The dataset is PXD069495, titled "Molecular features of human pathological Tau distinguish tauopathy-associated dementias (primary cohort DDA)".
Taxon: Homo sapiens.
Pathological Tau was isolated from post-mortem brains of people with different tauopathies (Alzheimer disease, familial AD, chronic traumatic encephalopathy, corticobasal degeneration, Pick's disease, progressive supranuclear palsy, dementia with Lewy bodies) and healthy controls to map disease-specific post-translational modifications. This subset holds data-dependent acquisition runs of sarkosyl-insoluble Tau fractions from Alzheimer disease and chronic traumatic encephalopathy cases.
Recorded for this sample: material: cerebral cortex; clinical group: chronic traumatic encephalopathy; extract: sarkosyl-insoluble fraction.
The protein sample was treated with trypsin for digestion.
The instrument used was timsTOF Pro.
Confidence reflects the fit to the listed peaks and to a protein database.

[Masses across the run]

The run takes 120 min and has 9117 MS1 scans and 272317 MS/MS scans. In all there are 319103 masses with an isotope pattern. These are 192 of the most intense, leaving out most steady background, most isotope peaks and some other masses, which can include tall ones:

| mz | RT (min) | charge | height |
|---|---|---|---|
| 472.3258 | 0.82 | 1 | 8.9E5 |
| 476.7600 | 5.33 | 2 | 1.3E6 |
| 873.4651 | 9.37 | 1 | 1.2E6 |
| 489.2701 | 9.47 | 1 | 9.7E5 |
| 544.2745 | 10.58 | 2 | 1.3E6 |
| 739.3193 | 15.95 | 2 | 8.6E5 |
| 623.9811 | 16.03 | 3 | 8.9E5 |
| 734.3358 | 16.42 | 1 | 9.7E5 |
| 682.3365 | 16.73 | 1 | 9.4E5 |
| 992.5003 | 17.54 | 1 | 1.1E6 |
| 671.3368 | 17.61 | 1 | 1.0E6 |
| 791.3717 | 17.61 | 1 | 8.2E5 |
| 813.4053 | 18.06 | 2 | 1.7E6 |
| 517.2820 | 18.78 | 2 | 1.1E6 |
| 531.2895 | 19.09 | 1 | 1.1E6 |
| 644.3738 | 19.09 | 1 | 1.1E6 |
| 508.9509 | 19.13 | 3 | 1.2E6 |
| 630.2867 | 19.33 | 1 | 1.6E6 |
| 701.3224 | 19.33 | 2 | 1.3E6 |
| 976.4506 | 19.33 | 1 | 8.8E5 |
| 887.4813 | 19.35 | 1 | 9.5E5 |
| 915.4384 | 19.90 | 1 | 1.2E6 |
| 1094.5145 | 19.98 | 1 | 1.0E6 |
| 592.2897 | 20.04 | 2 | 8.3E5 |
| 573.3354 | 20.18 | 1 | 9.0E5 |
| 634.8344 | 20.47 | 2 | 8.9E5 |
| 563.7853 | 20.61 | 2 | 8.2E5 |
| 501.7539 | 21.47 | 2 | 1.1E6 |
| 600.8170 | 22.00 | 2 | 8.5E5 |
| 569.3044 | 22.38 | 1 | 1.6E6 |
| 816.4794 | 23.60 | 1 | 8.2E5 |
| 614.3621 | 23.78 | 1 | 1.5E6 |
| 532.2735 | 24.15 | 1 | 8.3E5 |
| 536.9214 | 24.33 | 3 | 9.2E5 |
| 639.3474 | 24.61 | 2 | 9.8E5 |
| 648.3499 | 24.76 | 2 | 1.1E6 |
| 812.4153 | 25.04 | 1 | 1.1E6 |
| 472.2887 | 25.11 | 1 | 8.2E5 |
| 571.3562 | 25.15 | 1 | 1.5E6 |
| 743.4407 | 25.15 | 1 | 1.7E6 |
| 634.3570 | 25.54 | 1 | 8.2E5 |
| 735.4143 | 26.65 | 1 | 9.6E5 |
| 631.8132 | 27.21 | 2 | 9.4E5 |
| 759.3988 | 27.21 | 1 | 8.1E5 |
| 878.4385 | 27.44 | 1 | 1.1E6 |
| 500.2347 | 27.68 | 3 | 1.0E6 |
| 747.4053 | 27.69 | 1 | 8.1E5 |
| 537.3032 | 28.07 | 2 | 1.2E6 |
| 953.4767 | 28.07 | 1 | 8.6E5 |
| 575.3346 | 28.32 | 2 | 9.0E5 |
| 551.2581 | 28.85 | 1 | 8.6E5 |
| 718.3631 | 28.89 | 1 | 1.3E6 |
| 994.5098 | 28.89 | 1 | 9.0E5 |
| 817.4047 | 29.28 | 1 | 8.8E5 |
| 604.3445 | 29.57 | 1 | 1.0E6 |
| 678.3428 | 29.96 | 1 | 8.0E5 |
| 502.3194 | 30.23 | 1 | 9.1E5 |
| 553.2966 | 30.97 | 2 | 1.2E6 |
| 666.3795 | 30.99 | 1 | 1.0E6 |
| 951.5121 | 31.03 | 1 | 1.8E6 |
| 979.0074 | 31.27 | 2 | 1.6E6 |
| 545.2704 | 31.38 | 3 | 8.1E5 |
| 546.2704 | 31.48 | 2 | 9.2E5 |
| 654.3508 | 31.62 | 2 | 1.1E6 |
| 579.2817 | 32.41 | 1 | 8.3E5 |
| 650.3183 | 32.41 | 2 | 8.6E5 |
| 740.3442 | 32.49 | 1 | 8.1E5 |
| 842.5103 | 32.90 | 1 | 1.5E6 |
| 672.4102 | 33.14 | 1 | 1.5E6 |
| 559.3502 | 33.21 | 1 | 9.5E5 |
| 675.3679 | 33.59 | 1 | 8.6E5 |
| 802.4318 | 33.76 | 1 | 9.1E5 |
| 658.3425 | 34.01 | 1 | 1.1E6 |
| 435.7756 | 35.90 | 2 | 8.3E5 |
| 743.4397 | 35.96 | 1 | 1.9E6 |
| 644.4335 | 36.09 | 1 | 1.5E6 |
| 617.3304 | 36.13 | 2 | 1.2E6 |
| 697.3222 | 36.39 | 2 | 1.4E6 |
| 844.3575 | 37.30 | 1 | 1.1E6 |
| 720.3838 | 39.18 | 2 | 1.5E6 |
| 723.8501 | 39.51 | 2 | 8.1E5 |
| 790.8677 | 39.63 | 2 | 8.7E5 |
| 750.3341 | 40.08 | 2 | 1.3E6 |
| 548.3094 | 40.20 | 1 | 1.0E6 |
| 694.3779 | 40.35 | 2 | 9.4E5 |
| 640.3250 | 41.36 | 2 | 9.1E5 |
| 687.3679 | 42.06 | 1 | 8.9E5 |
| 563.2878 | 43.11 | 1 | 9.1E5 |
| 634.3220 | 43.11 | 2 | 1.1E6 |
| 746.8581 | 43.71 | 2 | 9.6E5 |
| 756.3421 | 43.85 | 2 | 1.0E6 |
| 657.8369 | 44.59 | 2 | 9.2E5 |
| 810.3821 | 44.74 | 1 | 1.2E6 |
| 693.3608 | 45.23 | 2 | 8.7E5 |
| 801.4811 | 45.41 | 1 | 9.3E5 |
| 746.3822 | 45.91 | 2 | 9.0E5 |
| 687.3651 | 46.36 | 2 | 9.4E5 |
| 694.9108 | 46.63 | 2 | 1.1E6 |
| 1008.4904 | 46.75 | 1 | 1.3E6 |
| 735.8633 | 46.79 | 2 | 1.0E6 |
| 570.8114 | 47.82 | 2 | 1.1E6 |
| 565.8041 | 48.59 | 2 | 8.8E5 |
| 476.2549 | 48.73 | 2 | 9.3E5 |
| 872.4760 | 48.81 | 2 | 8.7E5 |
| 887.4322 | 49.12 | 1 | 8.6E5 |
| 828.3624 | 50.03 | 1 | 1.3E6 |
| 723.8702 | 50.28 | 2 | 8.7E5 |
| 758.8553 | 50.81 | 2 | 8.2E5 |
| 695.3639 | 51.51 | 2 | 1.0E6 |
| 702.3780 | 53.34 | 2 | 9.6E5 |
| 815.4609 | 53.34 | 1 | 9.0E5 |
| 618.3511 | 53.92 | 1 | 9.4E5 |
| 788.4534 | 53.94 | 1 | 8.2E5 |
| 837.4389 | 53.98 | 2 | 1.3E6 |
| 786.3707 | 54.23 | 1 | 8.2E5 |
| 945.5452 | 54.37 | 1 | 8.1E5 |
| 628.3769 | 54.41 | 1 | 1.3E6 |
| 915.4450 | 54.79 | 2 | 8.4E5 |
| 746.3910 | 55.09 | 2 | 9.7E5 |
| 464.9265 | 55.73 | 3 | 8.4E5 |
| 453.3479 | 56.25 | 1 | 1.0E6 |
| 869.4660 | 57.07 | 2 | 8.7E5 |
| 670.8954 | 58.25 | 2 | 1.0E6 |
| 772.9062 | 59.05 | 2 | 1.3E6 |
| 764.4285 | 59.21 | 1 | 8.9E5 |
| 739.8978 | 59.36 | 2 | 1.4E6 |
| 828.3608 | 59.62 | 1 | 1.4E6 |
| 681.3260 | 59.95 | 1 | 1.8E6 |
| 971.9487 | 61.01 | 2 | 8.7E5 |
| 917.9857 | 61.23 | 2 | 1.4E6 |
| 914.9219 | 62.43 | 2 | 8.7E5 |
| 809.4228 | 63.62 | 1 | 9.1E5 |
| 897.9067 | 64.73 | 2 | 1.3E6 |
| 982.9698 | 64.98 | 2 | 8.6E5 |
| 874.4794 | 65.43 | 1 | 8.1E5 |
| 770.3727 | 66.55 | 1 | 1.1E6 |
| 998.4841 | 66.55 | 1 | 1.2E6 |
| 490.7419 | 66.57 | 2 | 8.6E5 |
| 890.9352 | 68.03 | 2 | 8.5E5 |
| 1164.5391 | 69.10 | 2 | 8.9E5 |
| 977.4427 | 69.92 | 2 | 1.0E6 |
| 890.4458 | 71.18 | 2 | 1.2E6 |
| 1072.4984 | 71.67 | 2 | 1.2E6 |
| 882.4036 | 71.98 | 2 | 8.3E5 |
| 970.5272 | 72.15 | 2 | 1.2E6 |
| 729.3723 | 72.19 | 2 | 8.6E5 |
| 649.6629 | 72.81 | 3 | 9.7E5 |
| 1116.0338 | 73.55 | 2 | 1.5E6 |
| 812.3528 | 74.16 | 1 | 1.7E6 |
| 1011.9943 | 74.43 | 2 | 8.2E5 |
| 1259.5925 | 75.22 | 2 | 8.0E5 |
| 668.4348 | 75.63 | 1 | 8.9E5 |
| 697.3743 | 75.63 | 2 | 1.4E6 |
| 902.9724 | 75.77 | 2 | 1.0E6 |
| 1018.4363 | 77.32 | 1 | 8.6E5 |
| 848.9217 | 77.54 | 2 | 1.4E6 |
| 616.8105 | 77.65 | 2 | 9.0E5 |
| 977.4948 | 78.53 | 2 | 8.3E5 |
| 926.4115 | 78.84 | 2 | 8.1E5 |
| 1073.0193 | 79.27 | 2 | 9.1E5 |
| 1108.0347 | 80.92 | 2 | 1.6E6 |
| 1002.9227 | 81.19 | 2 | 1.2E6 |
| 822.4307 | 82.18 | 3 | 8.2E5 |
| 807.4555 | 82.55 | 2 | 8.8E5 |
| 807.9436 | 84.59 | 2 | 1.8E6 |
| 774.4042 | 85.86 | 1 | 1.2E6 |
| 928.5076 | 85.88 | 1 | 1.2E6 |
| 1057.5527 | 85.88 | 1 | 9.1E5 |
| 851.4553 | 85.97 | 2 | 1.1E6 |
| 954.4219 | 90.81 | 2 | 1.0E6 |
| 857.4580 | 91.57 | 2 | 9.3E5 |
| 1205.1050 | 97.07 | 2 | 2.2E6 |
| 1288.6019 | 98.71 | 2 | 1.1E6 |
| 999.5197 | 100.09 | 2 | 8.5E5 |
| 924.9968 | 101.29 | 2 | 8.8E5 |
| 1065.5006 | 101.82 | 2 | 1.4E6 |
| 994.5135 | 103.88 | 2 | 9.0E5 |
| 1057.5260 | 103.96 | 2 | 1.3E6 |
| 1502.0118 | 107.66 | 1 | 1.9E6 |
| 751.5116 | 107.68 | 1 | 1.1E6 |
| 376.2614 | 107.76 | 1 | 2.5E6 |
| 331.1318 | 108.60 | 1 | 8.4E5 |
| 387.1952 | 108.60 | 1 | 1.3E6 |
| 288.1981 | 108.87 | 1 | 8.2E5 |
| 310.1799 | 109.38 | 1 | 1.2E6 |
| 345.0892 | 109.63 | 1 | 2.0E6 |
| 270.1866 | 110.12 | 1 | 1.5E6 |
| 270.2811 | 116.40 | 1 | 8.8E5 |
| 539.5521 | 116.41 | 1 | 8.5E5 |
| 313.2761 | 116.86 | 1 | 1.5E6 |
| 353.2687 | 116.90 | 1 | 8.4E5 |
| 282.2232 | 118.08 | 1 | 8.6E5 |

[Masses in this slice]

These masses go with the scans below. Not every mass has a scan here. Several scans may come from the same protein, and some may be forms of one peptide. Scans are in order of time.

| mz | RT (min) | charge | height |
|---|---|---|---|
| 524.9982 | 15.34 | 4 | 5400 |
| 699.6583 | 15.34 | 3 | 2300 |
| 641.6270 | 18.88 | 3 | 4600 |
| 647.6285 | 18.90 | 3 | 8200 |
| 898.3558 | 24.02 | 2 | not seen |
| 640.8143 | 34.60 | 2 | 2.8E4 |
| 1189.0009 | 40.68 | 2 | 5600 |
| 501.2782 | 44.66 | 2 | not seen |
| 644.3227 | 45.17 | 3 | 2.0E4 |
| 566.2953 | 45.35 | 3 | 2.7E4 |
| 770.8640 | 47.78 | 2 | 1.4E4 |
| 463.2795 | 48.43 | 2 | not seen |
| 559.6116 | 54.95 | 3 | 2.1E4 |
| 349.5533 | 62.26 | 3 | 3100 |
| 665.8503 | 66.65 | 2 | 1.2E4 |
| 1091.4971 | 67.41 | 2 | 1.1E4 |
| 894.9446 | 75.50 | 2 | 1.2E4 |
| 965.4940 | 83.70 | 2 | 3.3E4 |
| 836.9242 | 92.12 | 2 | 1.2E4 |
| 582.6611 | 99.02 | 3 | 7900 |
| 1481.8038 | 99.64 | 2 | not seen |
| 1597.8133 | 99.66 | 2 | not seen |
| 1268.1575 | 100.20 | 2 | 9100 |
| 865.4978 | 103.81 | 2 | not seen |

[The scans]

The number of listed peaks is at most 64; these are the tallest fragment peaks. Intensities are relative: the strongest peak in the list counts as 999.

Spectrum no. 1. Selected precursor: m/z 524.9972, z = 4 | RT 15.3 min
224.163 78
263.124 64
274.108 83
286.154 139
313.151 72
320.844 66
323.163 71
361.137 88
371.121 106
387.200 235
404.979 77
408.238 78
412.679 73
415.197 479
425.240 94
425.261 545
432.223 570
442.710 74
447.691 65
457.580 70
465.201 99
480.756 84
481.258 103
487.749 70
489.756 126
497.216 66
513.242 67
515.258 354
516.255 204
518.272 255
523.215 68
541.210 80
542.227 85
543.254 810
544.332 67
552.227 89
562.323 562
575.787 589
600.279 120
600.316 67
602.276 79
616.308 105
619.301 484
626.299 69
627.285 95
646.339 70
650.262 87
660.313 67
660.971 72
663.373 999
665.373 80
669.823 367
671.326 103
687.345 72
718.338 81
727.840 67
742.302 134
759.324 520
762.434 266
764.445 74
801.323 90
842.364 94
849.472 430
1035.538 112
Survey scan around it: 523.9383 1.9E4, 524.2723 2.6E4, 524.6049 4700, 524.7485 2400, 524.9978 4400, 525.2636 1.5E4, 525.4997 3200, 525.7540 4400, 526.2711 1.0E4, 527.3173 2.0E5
Possible peptides: {"REEQTDTSDGESVTHHIR": "almost certain, 99%"}
Ion assignments:
263.12,b4-H2O++
286.15,b2
361.14,int TSDG
387.20,a3
408.24,y3-NH3
415.20,b3
425.24,y7++
425.26,y3
465.20,b8-H2O++
480.76,y8-H2O++
489.76,y8++
515.26,a4
518.27,y9++
523.22,b9-NH3++
543.25,b4
562.32,y4
575.79,y10++
619.30,y11++
626.30,b5-H2O
627.29,b5-NH3
646.34,y5-NH3
663.37,y5
669.82,y12++
718.34,y13-H2O++
742.30,b6-NH3
759.32,b6
762.43,y6
842.36,b7-H2O
849.47,y7
1035.54,y9

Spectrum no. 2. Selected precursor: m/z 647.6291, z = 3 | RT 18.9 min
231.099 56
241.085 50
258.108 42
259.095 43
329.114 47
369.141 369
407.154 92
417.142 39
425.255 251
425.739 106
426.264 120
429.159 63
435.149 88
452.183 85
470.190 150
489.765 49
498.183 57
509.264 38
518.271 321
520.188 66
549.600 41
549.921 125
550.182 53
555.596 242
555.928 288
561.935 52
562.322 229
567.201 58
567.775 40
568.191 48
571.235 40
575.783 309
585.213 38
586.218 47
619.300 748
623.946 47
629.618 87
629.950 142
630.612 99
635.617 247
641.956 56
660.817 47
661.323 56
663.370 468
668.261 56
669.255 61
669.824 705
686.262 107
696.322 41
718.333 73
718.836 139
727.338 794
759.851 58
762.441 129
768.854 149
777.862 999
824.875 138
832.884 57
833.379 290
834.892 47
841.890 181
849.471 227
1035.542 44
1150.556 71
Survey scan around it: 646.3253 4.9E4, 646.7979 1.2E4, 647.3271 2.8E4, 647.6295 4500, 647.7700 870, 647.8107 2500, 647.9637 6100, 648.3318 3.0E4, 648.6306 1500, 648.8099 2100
Compared with scan 1, the neutral mass is about 156.09 Da lighter. Recurring here: that scan's y6, y7, y8++, y9, y9++, y10++, y11++ and y12++. Shifted by that mass: scan 1's b3 to 259.10 (b2 here).
Possible peptides: {"EEQTDTSDGESVTHHIR": "almost certain, 99%"}
Ion assignments:
231.10,a2
241.09,b2-H2O
258.11,int EQ
259.10,b2
369.14,b3-H2O
470.19,b4-H2O
489.77,y8++
509.26,y9-H2O++
518.27,y9++
562.32,y4
575.78,y10++
585.21,b5-H2O
619.30,y11++
660.82,y12-H2O++
661.32,y12-H2O++ isotope
663.37,y5
669.82,y12++
686.26,b6-H2O
718.33,y13-H2O++
727.34,y13++
762.44,y6
768.85,y14-H2O++
777.86,y14++
832.88,y15-H2O++
833.38,y15-NH3++
841.89,y15++
849.47,y7
1035.54,y9
1150.56,y10

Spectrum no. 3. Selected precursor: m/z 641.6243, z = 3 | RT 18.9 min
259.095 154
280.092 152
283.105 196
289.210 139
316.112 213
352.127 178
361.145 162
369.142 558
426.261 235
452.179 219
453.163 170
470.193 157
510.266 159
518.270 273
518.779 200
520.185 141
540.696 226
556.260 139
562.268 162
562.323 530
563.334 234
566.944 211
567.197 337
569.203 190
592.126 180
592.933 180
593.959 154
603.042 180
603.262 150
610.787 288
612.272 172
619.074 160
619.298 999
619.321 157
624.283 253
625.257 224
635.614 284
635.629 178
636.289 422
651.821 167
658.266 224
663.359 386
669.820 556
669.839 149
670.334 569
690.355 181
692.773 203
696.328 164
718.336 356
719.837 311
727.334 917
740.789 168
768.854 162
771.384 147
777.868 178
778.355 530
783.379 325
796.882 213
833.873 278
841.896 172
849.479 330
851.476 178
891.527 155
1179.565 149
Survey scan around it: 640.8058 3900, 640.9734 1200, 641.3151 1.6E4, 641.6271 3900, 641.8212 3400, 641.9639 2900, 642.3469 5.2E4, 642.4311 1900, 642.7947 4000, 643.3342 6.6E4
Relative to scan 2, the neutral mass is about 18.01 Da lighter. The peaks in common include scan 2's y5, y7, y9++, y11++, y12++, y13++, y14++ and y15++.
Possible peptides: {"(-18.01)-EEQTDTSDGESVTHHIR": "more likely than not, 70%", "something unlisted": "less likely, 30%"}
Ion assignments:
369.14,b3
452.18,b4-H2O
453.16,b4-NH3
470.19,b4
518.27,y9++
562.32,y4
567.20,b5-H2O
610.79,y11-NH3++
619.30,y11++
635.61,prec-H2O+++
663.36,y5
669.82,y12++
718.34,y13-H2O++
727.33,y13++
740.79,b14-H2O++
768.85,y14-H2O++
777.87,y14++
841.90,y15++
849.48,y7

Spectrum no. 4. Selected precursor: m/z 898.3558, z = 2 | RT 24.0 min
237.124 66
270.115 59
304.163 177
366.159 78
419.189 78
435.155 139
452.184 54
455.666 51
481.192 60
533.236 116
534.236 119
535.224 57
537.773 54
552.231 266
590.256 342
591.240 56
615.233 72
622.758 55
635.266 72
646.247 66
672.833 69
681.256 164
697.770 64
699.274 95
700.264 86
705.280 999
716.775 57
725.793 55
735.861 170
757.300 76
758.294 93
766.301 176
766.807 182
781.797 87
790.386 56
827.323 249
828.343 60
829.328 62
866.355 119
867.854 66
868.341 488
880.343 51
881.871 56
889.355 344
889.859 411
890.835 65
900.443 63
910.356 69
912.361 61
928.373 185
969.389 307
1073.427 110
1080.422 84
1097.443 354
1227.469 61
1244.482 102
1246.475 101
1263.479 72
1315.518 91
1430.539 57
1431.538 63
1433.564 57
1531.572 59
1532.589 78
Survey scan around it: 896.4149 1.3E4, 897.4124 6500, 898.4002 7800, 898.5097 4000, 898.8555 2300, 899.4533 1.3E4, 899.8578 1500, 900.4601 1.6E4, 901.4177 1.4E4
Possible peptides: {"TYTDAM(+15.99)QTYN(+0.98)GNDER": "highly likely, 95%"}
Ion assignments:
237.12,a2
304.16,y2
366.16,b3
419.19,y3
435.16,int TDAM(+15.99)
481.19,b4
533.24,y4
552.23,b5
590.26,y5
622.76,y10++
635.27,b6-CH4SO
681.26,b6-H2O
699.27,b6
705.28,y6
757.30,y13-H2O++
766.30,y13++
766.81,y13++ isotope
827.32,b7
866.36,prec-CH4SO++
868.34,y7
889.36,prec-H2O++
889.86,prec-NH3++
910.36,b8-H2O
928.37,b8
969.39,y8
1073.43,b9-H2O
1080.42,y9-NH3
1097.44,y9
1227.47,y10-NH3
1244.48,y10
1246.48,b11-NH3
1263.48,b11
1315.52,y11
1430.54,y12
1431.54,y12 isotope
1531.57,y13

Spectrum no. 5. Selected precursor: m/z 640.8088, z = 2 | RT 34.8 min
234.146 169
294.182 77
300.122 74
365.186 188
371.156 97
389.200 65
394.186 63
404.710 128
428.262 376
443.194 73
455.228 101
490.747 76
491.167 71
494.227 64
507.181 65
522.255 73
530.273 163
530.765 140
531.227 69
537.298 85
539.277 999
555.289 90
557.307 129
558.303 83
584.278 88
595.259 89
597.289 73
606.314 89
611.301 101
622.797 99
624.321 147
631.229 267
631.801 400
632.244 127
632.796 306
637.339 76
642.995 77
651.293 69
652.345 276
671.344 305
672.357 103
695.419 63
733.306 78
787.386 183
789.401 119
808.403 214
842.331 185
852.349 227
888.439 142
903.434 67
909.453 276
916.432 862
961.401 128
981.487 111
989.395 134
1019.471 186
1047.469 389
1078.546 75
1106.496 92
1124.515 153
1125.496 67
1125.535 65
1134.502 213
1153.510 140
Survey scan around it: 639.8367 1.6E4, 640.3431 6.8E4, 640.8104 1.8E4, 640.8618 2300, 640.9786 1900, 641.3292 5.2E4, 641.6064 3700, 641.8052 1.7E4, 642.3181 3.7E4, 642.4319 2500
Possible peptides: {"RPPWSYEMSK": "almost certain, 99%"}
Ion assignments:
234.15,y2
365.19,y3
494.23,y4
537.30,b4
606.31,b5-H2O
624.32,b5
631.80,prec-H2O++
787.39,b6
888.44,a7
916.43,b7
1019.47,a8
1047.47,b8
1106.50,y9-H2O
1124.52,y9
1134.50,b9

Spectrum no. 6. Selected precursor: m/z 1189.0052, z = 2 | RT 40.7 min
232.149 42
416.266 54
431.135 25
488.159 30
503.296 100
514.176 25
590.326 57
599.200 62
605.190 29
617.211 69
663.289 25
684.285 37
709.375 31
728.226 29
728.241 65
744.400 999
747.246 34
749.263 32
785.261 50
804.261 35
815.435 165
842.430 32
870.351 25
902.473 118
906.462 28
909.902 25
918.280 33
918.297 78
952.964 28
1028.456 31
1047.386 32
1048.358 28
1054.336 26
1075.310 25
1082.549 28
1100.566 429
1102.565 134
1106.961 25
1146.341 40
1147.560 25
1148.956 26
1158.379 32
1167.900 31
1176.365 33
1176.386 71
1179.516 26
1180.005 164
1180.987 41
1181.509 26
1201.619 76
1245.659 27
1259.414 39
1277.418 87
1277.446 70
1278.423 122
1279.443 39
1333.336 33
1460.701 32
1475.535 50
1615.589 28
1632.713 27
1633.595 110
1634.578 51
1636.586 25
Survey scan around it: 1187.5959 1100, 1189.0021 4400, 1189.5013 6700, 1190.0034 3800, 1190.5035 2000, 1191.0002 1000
Possible peptides: {"DADEEGEGDEETPTSAPGSSLAGR": "highly likely, 90%"}
Ion assignments:
416.27,y4
431.14,b4
503.30,y5
590.33,y6
599.20,b6-H2O
617.21,b6
728.24,b7-H2O
744.40,y8
785.26,b8-H2O
815.44,y9
902.47,y10
918.30,b9
1082.55,y12-H2O
1100.57,y12
1158.38,b11-H2O
1176.39,b11
1180.01,prec-H2O++
1201.62,y13
1259.41,b12-H2O
1277.42,b12
1278.42,b12 isotope
1475.54,b14
1615.59,b16-H2O
1633.60,b16

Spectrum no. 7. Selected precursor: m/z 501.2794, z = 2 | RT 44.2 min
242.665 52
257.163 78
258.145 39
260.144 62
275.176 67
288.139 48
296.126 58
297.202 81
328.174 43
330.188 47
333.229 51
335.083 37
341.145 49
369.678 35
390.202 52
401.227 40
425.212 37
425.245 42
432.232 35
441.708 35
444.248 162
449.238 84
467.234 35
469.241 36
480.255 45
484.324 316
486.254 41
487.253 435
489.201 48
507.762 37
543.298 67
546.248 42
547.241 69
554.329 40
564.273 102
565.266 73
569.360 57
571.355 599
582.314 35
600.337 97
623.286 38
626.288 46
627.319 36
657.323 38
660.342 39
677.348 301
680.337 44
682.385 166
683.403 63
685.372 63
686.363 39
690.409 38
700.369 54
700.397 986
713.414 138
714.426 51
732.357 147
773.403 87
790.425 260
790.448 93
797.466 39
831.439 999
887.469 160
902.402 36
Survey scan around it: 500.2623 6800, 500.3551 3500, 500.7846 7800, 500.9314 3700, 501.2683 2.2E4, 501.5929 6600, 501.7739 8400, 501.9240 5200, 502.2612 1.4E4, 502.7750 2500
Possible peptides: {"IC(+71.04)LLPDQK with an M+1 precursor": "almost certain, 99%"}
Ion assignments:
257.16,y2-H2O
258.15,y2-NH3
260.14,a2
275.18,y2
288.14,b2
390.20,y3
401.23,b3
469.24,y4-H2O
487.25,y4
600.34,y5
713.41,y6
887.47,y7

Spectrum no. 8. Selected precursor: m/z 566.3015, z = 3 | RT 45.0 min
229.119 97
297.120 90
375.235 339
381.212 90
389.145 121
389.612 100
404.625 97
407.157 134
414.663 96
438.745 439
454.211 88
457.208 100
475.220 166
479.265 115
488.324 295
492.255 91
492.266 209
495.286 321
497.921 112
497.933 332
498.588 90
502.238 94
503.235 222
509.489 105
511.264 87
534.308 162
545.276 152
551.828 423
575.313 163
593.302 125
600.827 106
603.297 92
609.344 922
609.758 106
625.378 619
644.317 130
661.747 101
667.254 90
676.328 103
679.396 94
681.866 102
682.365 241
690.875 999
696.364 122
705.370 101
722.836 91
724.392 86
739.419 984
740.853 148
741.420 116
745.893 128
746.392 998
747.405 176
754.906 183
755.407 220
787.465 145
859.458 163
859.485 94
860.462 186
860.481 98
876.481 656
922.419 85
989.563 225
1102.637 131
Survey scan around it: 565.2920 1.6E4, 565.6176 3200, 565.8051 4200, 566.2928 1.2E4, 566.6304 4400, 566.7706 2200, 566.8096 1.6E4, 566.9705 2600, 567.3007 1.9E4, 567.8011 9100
Possible peptides: {"STQYDLLHNHLTVR": "almost certain, 99%"}
Ion assignments:
229.12,int DL
375.24,y3
407.16,int QYD
438.75,y7++
479.27,int DLLH
488.32,y4
495.29,y8++
551.83,y9++
600.83,y10-NH3++
609.34,y10++
625.38,y5
681.87,y11-H2O++
682.37,y11-NH3++
690.88,y11++
739.42,y6
745.89,y12-H2O++
746.39,y12-NH3++
754.91,y12++
755.41,y12++ isotope
859.46,y7-NH3
876.48,y7
989.56,y8
1102.64,y9

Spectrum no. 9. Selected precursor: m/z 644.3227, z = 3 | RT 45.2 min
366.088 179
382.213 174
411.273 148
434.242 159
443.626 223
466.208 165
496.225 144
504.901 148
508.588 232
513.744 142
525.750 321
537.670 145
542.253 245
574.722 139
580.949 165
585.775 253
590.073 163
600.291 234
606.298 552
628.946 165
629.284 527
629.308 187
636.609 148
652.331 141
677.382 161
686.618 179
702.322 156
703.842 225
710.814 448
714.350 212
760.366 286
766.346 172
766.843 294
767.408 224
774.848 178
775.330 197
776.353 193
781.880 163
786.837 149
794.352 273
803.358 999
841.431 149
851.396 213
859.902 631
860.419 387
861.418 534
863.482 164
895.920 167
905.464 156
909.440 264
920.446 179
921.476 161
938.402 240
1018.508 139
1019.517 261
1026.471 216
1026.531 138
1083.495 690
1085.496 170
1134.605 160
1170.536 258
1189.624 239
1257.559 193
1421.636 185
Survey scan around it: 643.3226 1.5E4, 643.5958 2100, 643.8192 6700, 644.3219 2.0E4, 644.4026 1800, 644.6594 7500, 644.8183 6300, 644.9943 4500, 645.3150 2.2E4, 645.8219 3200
Possible peptides: {"IVIGQYSSGPSETNHWR": "almost certain, 99%"}
Ion assignments:
513.74,y8++
542.25,y9++
585.78,y10++
629.28,y11++
710.81,y12++
766.35,y13-NH3++
766.84,y13-NH3++ isotope
774.85,y13++
794.35,y14-H2O++
803.36,y14++
851.40,y15-NH3++
859.90,y15++
905.46,b9
909.44,y16++
1026.47,y8
1083.50,y9
1170.54,y10
1257.56,y11

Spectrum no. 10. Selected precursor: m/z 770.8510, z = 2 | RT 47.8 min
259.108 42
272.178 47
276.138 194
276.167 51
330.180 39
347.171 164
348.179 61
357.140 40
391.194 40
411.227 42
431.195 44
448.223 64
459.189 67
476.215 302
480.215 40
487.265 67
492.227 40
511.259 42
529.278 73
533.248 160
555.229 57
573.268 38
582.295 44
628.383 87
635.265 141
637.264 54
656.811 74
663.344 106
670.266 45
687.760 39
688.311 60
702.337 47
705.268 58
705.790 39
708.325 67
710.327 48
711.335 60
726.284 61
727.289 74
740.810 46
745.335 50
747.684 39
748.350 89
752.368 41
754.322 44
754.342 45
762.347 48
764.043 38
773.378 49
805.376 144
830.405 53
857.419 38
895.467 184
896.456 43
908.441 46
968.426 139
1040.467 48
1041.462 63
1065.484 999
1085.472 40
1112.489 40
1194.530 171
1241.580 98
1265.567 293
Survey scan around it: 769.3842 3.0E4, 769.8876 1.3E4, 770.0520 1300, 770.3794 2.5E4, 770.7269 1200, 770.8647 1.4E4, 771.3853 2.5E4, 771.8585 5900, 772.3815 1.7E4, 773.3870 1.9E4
Possible peptides: {"FQAEPYGLEDDTR": "almost certain, 99%"}
Ion assignments:
259.11,b2-NH3
276.14,b2
276.17,y2
347.17,b3
391.19,y3
448.22,a4
459.19,b4-NH3
476.22,b4
533.25,y9++
573.27,b5
635.27,y5
688.31,y12-H2O++
748.35,y6
805.38,y7
968.43,y8
1065.48,y9
1194.53,y10
1265.57,y11

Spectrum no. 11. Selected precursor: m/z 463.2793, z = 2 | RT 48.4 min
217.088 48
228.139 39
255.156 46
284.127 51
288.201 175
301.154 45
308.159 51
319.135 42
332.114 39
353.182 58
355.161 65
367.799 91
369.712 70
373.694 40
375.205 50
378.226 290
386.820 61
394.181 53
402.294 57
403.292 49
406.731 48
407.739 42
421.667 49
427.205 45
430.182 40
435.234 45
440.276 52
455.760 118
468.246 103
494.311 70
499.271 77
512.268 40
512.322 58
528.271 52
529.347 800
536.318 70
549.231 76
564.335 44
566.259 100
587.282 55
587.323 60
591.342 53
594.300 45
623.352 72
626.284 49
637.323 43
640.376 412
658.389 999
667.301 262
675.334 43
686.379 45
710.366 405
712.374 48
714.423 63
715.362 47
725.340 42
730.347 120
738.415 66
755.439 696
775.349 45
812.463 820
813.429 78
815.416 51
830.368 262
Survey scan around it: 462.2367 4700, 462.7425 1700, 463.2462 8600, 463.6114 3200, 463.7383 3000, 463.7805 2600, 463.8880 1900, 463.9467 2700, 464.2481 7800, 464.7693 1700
Possible peptides: {"LGPEQLLR": "almost certain, 99%"}
Ion assignments:
284.13,int GPE
288.20,y2
355.16,int PEQ
369.71,y6-NH3++
378.23,y6++
406.73,y7++
468.25,int PEQL
512.32,y4-NH3
529.35,y4
640.38,y5-H2O
658.39,y5
738.42,y6-NH3
755.44,y6
812.46,y7

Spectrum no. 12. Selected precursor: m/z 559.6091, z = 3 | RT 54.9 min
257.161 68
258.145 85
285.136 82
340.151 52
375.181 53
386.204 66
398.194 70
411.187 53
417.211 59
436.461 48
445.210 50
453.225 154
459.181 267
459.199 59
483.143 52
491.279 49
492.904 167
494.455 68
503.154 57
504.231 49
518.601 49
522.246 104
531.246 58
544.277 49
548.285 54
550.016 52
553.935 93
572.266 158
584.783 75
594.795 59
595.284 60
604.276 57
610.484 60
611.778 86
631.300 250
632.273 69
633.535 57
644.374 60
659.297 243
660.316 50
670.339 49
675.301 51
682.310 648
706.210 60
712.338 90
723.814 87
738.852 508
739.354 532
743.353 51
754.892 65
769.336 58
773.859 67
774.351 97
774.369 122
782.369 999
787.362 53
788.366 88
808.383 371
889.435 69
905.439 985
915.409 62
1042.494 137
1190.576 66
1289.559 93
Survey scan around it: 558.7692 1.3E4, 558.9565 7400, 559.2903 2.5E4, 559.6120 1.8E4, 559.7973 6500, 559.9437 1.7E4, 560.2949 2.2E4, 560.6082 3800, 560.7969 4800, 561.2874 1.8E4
Possible peptides: {"LSLC(+71.04)FHPPGYSEQK": "almost certain, 99%"}
Ion assignments:
257.16,y2-H2O
258.15,y2-NH3
285.14,int FH
386.20,y3-H2O
453.23,y8++
459.18,int C(+71.04)FH
492.90,y12+++
553.94,prec-NH3+++
572.27,int LC(+71.04)FH
584.78,b10-H2O++
595.28,y10++
682.31,y11++
738.85,y12++
739.35,y12++ isotope
773.86,y13-NH3++
782.37,y13++
808.38,y7
905.44,y8
1042.49,y9

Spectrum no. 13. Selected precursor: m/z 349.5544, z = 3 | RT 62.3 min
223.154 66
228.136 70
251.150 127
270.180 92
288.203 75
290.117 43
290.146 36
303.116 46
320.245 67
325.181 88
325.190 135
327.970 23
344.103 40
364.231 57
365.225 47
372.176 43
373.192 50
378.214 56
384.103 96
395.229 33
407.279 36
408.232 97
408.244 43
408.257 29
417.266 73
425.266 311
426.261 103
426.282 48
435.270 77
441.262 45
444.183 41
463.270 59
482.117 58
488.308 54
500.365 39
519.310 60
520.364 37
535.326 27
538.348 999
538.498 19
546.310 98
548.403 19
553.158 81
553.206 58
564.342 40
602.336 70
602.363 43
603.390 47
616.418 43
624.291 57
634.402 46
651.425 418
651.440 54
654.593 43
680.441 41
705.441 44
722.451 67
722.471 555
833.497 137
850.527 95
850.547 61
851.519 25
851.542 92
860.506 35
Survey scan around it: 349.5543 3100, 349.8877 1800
Possible peptides: {"PVQALLHLR": "almost certain, 99%"}
Ion assignments:
223.15,int LH-CO
228.14,int VQ
251.15,int LH
288.20,y2
325.19,b3
378.21,b4-H2O
408.23,y3-NH3
425.27,y3
435.27,int ALLH
538.35,y4
634.40,y5-NH3
651.43,y5
705.44,y6-NH3
722.47,y6
833.50,y7-NH3
850.53,y7

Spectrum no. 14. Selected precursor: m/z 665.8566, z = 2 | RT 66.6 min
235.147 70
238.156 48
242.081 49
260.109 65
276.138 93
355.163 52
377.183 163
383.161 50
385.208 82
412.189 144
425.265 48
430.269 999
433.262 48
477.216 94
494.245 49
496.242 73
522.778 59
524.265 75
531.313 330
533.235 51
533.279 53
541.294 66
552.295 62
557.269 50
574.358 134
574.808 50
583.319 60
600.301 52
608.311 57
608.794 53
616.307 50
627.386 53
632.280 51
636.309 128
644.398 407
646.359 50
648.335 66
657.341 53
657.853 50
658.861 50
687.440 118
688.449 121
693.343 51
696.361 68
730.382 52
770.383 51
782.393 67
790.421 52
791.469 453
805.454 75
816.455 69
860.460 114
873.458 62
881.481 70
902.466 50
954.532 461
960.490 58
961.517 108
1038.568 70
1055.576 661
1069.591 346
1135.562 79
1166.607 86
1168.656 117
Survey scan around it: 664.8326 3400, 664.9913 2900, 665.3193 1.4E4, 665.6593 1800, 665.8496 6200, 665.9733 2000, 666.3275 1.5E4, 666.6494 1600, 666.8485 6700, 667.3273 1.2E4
Possible peptides: {"FQTYFLTPSVK": "almost certain, 99%"}
Ion assignments:
276.14,b2
377.18,b3
385.21,int TPSV
412.19,int TYF
430.27,y4
531.31,y5
583.32,y10-H2O++
644.40,y6
657.34,prec-NH3++
782.39,b6-H2O
791.47,y7
954.53,y8
1038.57,y9-NH3
1055.58,y9
1166.61,b10-H2O

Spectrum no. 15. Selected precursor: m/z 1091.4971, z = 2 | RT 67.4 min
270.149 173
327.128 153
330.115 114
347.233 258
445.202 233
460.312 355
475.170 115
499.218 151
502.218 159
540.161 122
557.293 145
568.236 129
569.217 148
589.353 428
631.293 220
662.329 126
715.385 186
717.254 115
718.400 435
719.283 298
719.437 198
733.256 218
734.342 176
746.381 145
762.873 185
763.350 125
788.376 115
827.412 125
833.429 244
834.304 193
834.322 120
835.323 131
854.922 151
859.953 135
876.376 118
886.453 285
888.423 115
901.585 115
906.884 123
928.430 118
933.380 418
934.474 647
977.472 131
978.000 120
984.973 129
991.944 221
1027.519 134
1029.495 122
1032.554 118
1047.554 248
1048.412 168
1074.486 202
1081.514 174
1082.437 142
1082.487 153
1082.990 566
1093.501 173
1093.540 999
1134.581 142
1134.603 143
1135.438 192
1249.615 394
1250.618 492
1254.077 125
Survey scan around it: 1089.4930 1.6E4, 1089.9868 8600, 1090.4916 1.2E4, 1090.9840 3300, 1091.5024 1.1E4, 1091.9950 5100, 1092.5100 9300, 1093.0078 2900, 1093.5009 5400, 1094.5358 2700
Possible peptides: {"SLDSNSDDVDSLTDEEILSK": "almost certain, 99%"}
Ion assignments:
347.23,y3
460.31,y4
475.17,int TDEE
499.22,b5-H2O
589.35,y5
718.40,y6
719.28,b7
833.43,y7
834.30,b8
933.38,b9
934.47,y8
1047.55,y9
1048.41,b10
1082.49,prec-H2O++
1082.99,prec-NH3++
1134.58,y10
1135.44,b11
1249.62,y11
1250.62,y11 isotope

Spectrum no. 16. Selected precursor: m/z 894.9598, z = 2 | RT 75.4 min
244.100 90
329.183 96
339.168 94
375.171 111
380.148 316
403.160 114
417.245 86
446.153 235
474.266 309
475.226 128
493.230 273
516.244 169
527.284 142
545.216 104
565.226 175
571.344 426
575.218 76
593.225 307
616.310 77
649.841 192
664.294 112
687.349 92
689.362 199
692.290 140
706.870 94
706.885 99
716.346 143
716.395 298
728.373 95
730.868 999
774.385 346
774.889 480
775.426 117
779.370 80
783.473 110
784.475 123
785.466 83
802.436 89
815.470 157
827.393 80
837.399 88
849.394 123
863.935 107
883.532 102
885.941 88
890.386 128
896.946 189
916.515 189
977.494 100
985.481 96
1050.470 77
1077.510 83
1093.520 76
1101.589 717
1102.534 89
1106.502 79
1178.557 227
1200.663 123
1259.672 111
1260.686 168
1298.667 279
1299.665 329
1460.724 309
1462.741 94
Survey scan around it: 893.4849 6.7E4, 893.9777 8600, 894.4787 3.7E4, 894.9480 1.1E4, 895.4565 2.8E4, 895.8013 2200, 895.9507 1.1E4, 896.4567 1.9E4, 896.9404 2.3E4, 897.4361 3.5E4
Possible peptides: {"GALSPGGFDDSTLPLVDK": "highly likely, 90%"}
Ion assignments:
329.18,b4
571.34,y5
616.31,y11-H2O++
687.35,b8
730.87,y14++
774.39,y15++
774.89,y15++ isotope
785.47,y7
885.94,prec-H2O++
1460.72,y14

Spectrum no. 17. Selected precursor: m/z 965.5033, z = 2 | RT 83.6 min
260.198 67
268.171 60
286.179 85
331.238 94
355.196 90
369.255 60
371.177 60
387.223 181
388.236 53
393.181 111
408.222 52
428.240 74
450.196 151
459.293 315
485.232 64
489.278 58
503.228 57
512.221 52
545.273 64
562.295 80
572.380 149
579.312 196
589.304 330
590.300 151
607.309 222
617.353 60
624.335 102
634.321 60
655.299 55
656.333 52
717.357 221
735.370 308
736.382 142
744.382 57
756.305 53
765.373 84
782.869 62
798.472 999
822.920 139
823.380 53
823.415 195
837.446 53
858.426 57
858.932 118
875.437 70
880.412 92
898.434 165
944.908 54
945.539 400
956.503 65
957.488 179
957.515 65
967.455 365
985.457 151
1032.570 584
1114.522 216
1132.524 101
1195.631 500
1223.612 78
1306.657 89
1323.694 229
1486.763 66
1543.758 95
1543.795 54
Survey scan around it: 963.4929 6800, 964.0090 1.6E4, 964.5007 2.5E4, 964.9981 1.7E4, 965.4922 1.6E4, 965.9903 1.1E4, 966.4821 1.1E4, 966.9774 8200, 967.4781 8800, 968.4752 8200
Possible peptides: {"TLATGYQYSFPELGAALK": "almost certain, 99%"}
Ion assignments:
260.20,y2
268.17,b3-H2O
286.18,b3
331.24,y3
387.22,b4
450.20,int TGYQ
459.29,y5
572.38,y6
579.31,a6
589.30,b6-H2O
607.31,b6
717.36,b7-H2O
735.37,b7
798.47,y8
822.92,y15++
823.42,y15++ isotope
858.43,y16++
880.41,b8-H2O
898.43,b8
945.54,y9
956.50,prec-H2O++
967.46,b9-H2O
985.46,b9
1032.57,y10
1114.52,b10-H2O
1132.52,b10
1195.63,y11
1306.66,y12-NH3
1323.69,y12
1486.76,y13
1543.80,y14

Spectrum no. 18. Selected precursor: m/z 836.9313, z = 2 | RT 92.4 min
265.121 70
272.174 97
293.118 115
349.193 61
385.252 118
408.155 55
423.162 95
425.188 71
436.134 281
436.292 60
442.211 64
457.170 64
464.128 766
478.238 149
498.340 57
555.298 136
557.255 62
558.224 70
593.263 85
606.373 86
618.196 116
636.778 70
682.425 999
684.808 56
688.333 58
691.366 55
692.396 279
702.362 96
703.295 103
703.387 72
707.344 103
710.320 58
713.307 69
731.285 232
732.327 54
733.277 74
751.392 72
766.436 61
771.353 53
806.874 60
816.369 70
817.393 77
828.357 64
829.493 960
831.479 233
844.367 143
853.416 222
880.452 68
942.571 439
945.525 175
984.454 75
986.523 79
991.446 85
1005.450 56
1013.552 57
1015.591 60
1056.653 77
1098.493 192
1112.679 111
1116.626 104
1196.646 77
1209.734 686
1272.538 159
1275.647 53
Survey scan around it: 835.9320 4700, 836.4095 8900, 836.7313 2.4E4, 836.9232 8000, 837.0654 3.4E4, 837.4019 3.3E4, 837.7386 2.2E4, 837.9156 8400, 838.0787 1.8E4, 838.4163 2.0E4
Possible peptides: {"C(+71.04)DC(+71.04)PGLIFPSLLPR": "almost certain, 99%"}
Ion assignments:
272.17,y2
385.25,y3
436.13,a3
442.21,int C(+71.04)PGL
464.13,b3
498.34,y4
618.20,b5
682.43,y6
692.40,y12++
703.30,a6
731.29,b6
816.37,a7
829.49,y7
844.37,b7
942.57,y8
991.45,b8
1112.68,y10
1209.73,y11

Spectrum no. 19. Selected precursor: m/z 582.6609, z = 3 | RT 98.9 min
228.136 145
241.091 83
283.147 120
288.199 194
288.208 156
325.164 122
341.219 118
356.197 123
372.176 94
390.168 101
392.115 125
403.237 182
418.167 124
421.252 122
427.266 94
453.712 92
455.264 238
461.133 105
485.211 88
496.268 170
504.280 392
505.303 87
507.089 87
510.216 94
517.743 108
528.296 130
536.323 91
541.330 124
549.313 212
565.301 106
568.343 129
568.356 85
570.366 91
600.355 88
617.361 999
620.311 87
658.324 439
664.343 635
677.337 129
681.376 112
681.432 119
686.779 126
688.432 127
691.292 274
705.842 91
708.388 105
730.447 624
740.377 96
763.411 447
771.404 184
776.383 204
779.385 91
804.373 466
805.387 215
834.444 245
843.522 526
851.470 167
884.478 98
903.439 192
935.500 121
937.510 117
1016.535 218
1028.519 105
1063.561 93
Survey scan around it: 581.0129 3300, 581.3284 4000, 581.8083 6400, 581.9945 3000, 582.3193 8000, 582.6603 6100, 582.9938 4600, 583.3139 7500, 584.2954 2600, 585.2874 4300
Possible peptides: {"VLEM(+15.99)SDIVLLITDIR": "almost certain, 99%"}
Ion assignments:
288.20,y2
390.17,int LEM(+15.99)
403.24,y3
504.28,y4
617.36,y5
691.29,b6
730.45,y6
740.38,b7-CH4SO
776.38,a7
804.37,b7
843.52,y7
903.44,b8
1016.54,b9
Looks chimeric with: LVQNIIQTAVDQFVR/3 at m/z 581.99, with b3 341.22, y3 421.25, y4 549.31, b5 568.34, y5 664.34, b6 681.43, y6 763.41, y7 834.44

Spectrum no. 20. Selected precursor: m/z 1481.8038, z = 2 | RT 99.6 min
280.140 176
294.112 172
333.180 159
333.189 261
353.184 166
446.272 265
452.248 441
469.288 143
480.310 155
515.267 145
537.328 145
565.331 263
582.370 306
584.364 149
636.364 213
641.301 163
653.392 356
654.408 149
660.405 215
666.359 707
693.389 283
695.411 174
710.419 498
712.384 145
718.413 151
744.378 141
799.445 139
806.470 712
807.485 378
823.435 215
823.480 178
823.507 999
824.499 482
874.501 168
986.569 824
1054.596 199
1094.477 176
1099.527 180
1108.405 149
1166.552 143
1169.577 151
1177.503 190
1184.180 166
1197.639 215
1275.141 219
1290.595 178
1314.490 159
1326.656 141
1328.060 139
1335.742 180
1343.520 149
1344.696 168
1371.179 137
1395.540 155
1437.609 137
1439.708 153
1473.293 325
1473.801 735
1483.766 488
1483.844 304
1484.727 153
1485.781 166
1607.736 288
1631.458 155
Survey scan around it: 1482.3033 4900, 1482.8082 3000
Possible peptides: {"QLQVLAGIYPIAQIQEPYTAVGYLASR": "highly likely, 90%"}
Ion assignments:
333.19,y3
353.18,b3-NH3
446.27,y4
452.25,b4-NH3
565.33,b5-NH3
582.37,b5
636.36,b6-NH3
653.39,b6
666.36,y6
693.39,b7-NH3
710.42,b7
806.47,b8-NH3
823.51,b8
986.57,b9
1197.64,y11
1326.66,y12
1473.29,prec-NH3++
1473.80,prec-NH3++ isotope

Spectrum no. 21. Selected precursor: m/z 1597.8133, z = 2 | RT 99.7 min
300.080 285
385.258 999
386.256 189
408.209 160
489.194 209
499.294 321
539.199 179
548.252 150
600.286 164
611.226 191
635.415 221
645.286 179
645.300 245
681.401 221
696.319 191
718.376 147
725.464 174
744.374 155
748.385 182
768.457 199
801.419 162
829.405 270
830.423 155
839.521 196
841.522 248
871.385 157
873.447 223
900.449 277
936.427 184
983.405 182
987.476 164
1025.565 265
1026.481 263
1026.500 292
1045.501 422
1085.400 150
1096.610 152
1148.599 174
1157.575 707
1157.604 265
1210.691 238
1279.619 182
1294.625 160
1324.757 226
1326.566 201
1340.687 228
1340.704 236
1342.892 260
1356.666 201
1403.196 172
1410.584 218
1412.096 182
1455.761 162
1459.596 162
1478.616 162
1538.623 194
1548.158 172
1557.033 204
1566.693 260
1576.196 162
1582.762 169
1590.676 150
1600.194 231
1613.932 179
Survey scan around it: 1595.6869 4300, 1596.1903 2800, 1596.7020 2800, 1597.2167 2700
Possible peptides: {"ITWDELAASGLPSC(+71.04)DAAVNLAGENILNPLR": "highly likely, 90%"}
Ion assignments:
385.26,y3
499.29,y4
645.29,b5
725.46,y6
829.41,b7
839.52,y7
900.45,b8
987.48,b9
1025.57,y9
1026.48,b10-H2O
1096.61,y10
1157.58,b11

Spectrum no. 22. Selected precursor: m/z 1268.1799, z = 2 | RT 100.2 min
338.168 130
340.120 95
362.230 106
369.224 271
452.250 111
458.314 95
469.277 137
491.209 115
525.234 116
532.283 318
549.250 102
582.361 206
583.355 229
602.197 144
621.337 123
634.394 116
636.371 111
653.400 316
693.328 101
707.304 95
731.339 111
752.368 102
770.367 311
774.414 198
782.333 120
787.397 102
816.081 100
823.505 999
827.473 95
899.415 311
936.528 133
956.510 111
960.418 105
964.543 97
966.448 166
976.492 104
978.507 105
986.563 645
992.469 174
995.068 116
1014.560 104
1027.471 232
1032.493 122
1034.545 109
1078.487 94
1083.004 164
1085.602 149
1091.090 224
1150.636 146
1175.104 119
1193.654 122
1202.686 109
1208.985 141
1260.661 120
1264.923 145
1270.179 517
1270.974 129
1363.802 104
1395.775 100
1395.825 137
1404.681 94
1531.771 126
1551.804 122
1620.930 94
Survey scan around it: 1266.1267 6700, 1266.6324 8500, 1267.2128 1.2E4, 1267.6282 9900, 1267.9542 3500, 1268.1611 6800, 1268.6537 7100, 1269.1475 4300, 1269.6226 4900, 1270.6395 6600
Against scan 20, the neutral mass is about 427.25 Da lighter. Recurring here: that scan's b5, b6, b8 and b9. Shifted by that mass: scan 20's y12 to 899.42 (y8 here).
Possible peptides: {"QLQVLAGIYPIAQIQEPYTAVGY": "more likely than not, 75%", "LQQVLAGIYPIAQIQEPYTAVGY": "less likely, 15%"}
The order of two neighbouring residues is in doubt.
Ion assignments (best match):
338.17,y3
452.25,b4-NH3
469.28,b4
491.21,int EPYT
582.36,b5
636.37,b6-NH3
653.40,b6
752.37,y7-H2O
770.37,y7
823.51,b8
899.42,y8
986.56,b9
1027.47,y9
1531.77,y14-H2O

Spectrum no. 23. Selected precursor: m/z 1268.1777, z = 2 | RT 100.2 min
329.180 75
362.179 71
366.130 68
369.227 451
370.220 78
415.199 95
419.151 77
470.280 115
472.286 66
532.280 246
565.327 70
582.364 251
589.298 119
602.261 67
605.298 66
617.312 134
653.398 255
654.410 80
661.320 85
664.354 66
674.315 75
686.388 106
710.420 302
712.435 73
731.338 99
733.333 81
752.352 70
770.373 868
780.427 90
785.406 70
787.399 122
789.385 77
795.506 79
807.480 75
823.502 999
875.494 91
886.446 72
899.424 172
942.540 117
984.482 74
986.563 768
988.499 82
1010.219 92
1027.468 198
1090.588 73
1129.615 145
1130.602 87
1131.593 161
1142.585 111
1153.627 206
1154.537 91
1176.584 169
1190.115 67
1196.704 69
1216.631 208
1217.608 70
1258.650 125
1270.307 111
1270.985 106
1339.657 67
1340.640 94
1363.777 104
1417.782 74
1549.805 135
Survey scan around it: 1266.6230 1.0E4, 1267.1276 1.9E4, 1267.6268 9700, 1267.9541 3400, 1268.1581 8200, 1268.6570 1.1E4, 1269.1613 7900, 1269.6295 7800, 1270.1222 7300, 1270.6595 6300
Possible peptides: {"LQQVLAGIYPIAQIQEPYTAVGY": "about even, 40%", "QLQVLAGIYPIAQIQEPYTAVGY": "less likely, 35%", "something unlisted": "less likely, 25%"}
The order of two neighbouring residues is in doubt.
Ion assignments (best match):
329.18,int TAVG
532.28,int PYTAV
565.33,b5-NH3
582.36,b5
589.30,int PYTAVG
653.40,b6
710.42,b7
752.35,y7-H2O
770.37,y7
795.51,a8
823.50,b8
899.42,y8
986.56,b9
1027.47,y9
1196.70,b11
1339.66,y12
1549.81,y14

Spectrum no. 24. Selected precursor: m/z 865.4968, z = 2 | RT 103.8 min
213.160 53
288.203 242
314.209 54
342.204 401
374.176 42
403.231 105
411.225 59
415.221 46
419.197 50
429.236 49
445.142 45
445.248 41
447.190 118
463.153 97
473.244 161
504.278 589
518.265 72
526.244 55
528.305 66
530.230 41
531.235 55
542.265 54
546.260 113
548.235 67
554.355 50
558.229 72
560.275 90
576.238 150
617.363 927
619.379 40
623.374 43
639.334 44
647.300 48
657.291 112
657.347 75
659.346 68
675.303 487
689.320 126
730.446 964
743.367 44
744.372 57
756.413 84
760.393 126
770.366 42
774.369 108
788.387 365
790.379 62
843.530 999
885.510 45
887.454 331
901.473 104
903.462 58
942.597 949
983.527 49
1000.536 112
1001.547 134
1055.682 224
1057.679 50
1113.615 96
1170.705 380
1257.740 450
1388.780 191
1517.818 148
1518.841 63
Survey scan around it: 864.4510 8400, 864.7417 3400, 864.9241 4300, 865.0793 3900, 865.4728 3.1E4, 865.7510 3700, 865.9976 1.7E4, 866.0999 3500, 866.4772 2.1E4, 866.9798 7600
Relative to scan 19, this peptide measures about 15.98 Da lighter. The peaks in common include scan 19's y2, y3, y4, y5, y6 and y7. Shifted by that mass: scan 19's b6 to 675.30, b7 to 788.39, b8 to 887.45, b9 to 1000.54.
Possible peptides: {"VLEMSDIVLLITDIR": "almost certain, 99%"}
Ion assignments:
213.16,b2
288.20,y2
314.21,a3
342.20,b3
374.18,int LEM
403.23,y3
415.22,int SDIV
445.25,a4
447.19,int MSDI
463.15,int EMSD
473.24,b4
504.28,y4
542.27,b5-H2O
560.28,b5
617.36,y5
657.29,b6-H2O
675.30,b6
730.45,y6
760.39,a7
788.39,b7
843.53,y7
887.45,b8
942.60,y8
1000.54,b9
1001.55,b9 isotope
1055.68,y9
1113.62,b10
1170.71,y10
1257.74,y11
1388.78,y12
1517.82,y13

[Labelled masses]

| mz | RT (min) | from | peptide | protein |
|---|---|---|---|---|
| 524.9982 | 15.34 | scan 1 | REEQTDTSDGESVTHHIR | GNL1 |
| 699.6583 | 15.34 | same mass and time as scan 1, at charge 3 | REEQTDTSDGESVTHHIR | GNL1 |
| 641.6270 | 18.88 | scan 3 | (-18.01)-EEQTDTSDGESVTHHIR (uncertain) | GNL1, if the peptide is right |
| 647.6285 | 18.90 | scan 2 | EEQTDTSDGESVTHHIR | GNL1 |
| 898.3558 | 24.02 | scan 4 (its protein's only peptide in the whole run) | TYTDAM(+15.99)QTYN(+0.98)GNDER | TSPAN7 (rests on one peptide) |
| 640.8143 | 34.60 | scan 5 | RPPWSYEMSK | GNL1 |
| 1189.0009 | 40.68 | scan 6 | DADEEGEGDEETPTSAPGSSLAGR | GNL1 |
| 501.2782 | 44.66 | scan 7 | IC(+71.04)LLPDQK with an M+1 precursor | SYT17 |
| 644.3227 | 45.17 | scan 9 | IVIGQYSSGPSETNHWR | SYT17 |
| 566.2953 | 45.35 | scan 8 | STQYDLLHNHLTVR | SYT17 |
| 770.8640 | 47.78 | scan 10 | FQAEPYGLEDDTR | ARVCF |
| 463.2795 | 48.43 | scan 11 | LGPEQLLR | GNL1 |
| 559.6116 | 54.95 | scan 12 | LSLC(+71.04)FHPPGYSEQK | GNL1 |
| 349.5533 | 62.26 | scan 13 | PVQALLHLR | GNL1 |
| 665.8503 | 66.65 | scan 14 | FQTYFLTPSVK | GNL1 |
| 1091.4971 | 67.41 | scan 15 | SLDSNSDDVDSLTDEEILSK | SYT17 |
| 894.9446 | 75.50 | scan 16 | GALSPGGFDDSTLPLVDK | ARVCF |
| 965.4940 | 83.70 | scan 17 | TLATGYQYSFPELGAALK | SDR39U1 |
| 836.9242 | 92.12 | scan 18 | C(+71.04)DC(+71.04)PGLIFPSLLPR | GNL1 |
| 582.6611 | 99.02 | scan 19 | VLEM(+15.99)SDIVLLITDIR | GNL1 |
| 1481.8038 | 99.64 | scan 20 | QLQVLAGIYPIAQIQEPYTAVGYLASR | GNL1 |
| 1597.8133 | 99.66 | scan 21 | ITWDELAASGLPSC(+71.04)DAAVNLAGENILNPLR | SDR39U1 |
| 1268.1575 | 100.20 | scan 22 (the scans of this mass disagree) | QLQVLAGIYPIAQIQEPYTAVGY (uncertain) | GNL1, if the peptide is right |
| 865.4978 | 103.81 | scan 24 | VLEMSDIVLLITDIR | GNL1 |

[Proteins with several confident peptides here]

- Scans 1, 2, 5, 6, 11, 12, 13, 14, 18, 19, 20 and 24: 11 peptides of Guanine nucleotide-binding protein-like 1 (GNL1, P36915). These scans cover residues 44-61, 132-141, 184-198, 285-292, 398-408, 410-450, 452-460, 514-527 and 573-596 of its 607 residues. Scans 3 and 22 may belong here too.
- Scans 7, 8, 9 and 15: 4 peptides of Synaptotagmin-17 (SYT17, Q9BSW7). These scans cover residues 163-182, 191-204, 233-240 and 425-441 of its 474 residues.
- Scans 10 and 16: 2 peptides of Splicing regulator ARVCF (ARVCF, O00192). These scans cover residues 254-266 and 861-878 of its 962 residues.
- Scans 17 and 21: 2 peptides of Epimerase family protein SDR39U1 (SDR39U1, Q9NRG7). These scans cover residues 39-68 and 272-289 of its 293 residues.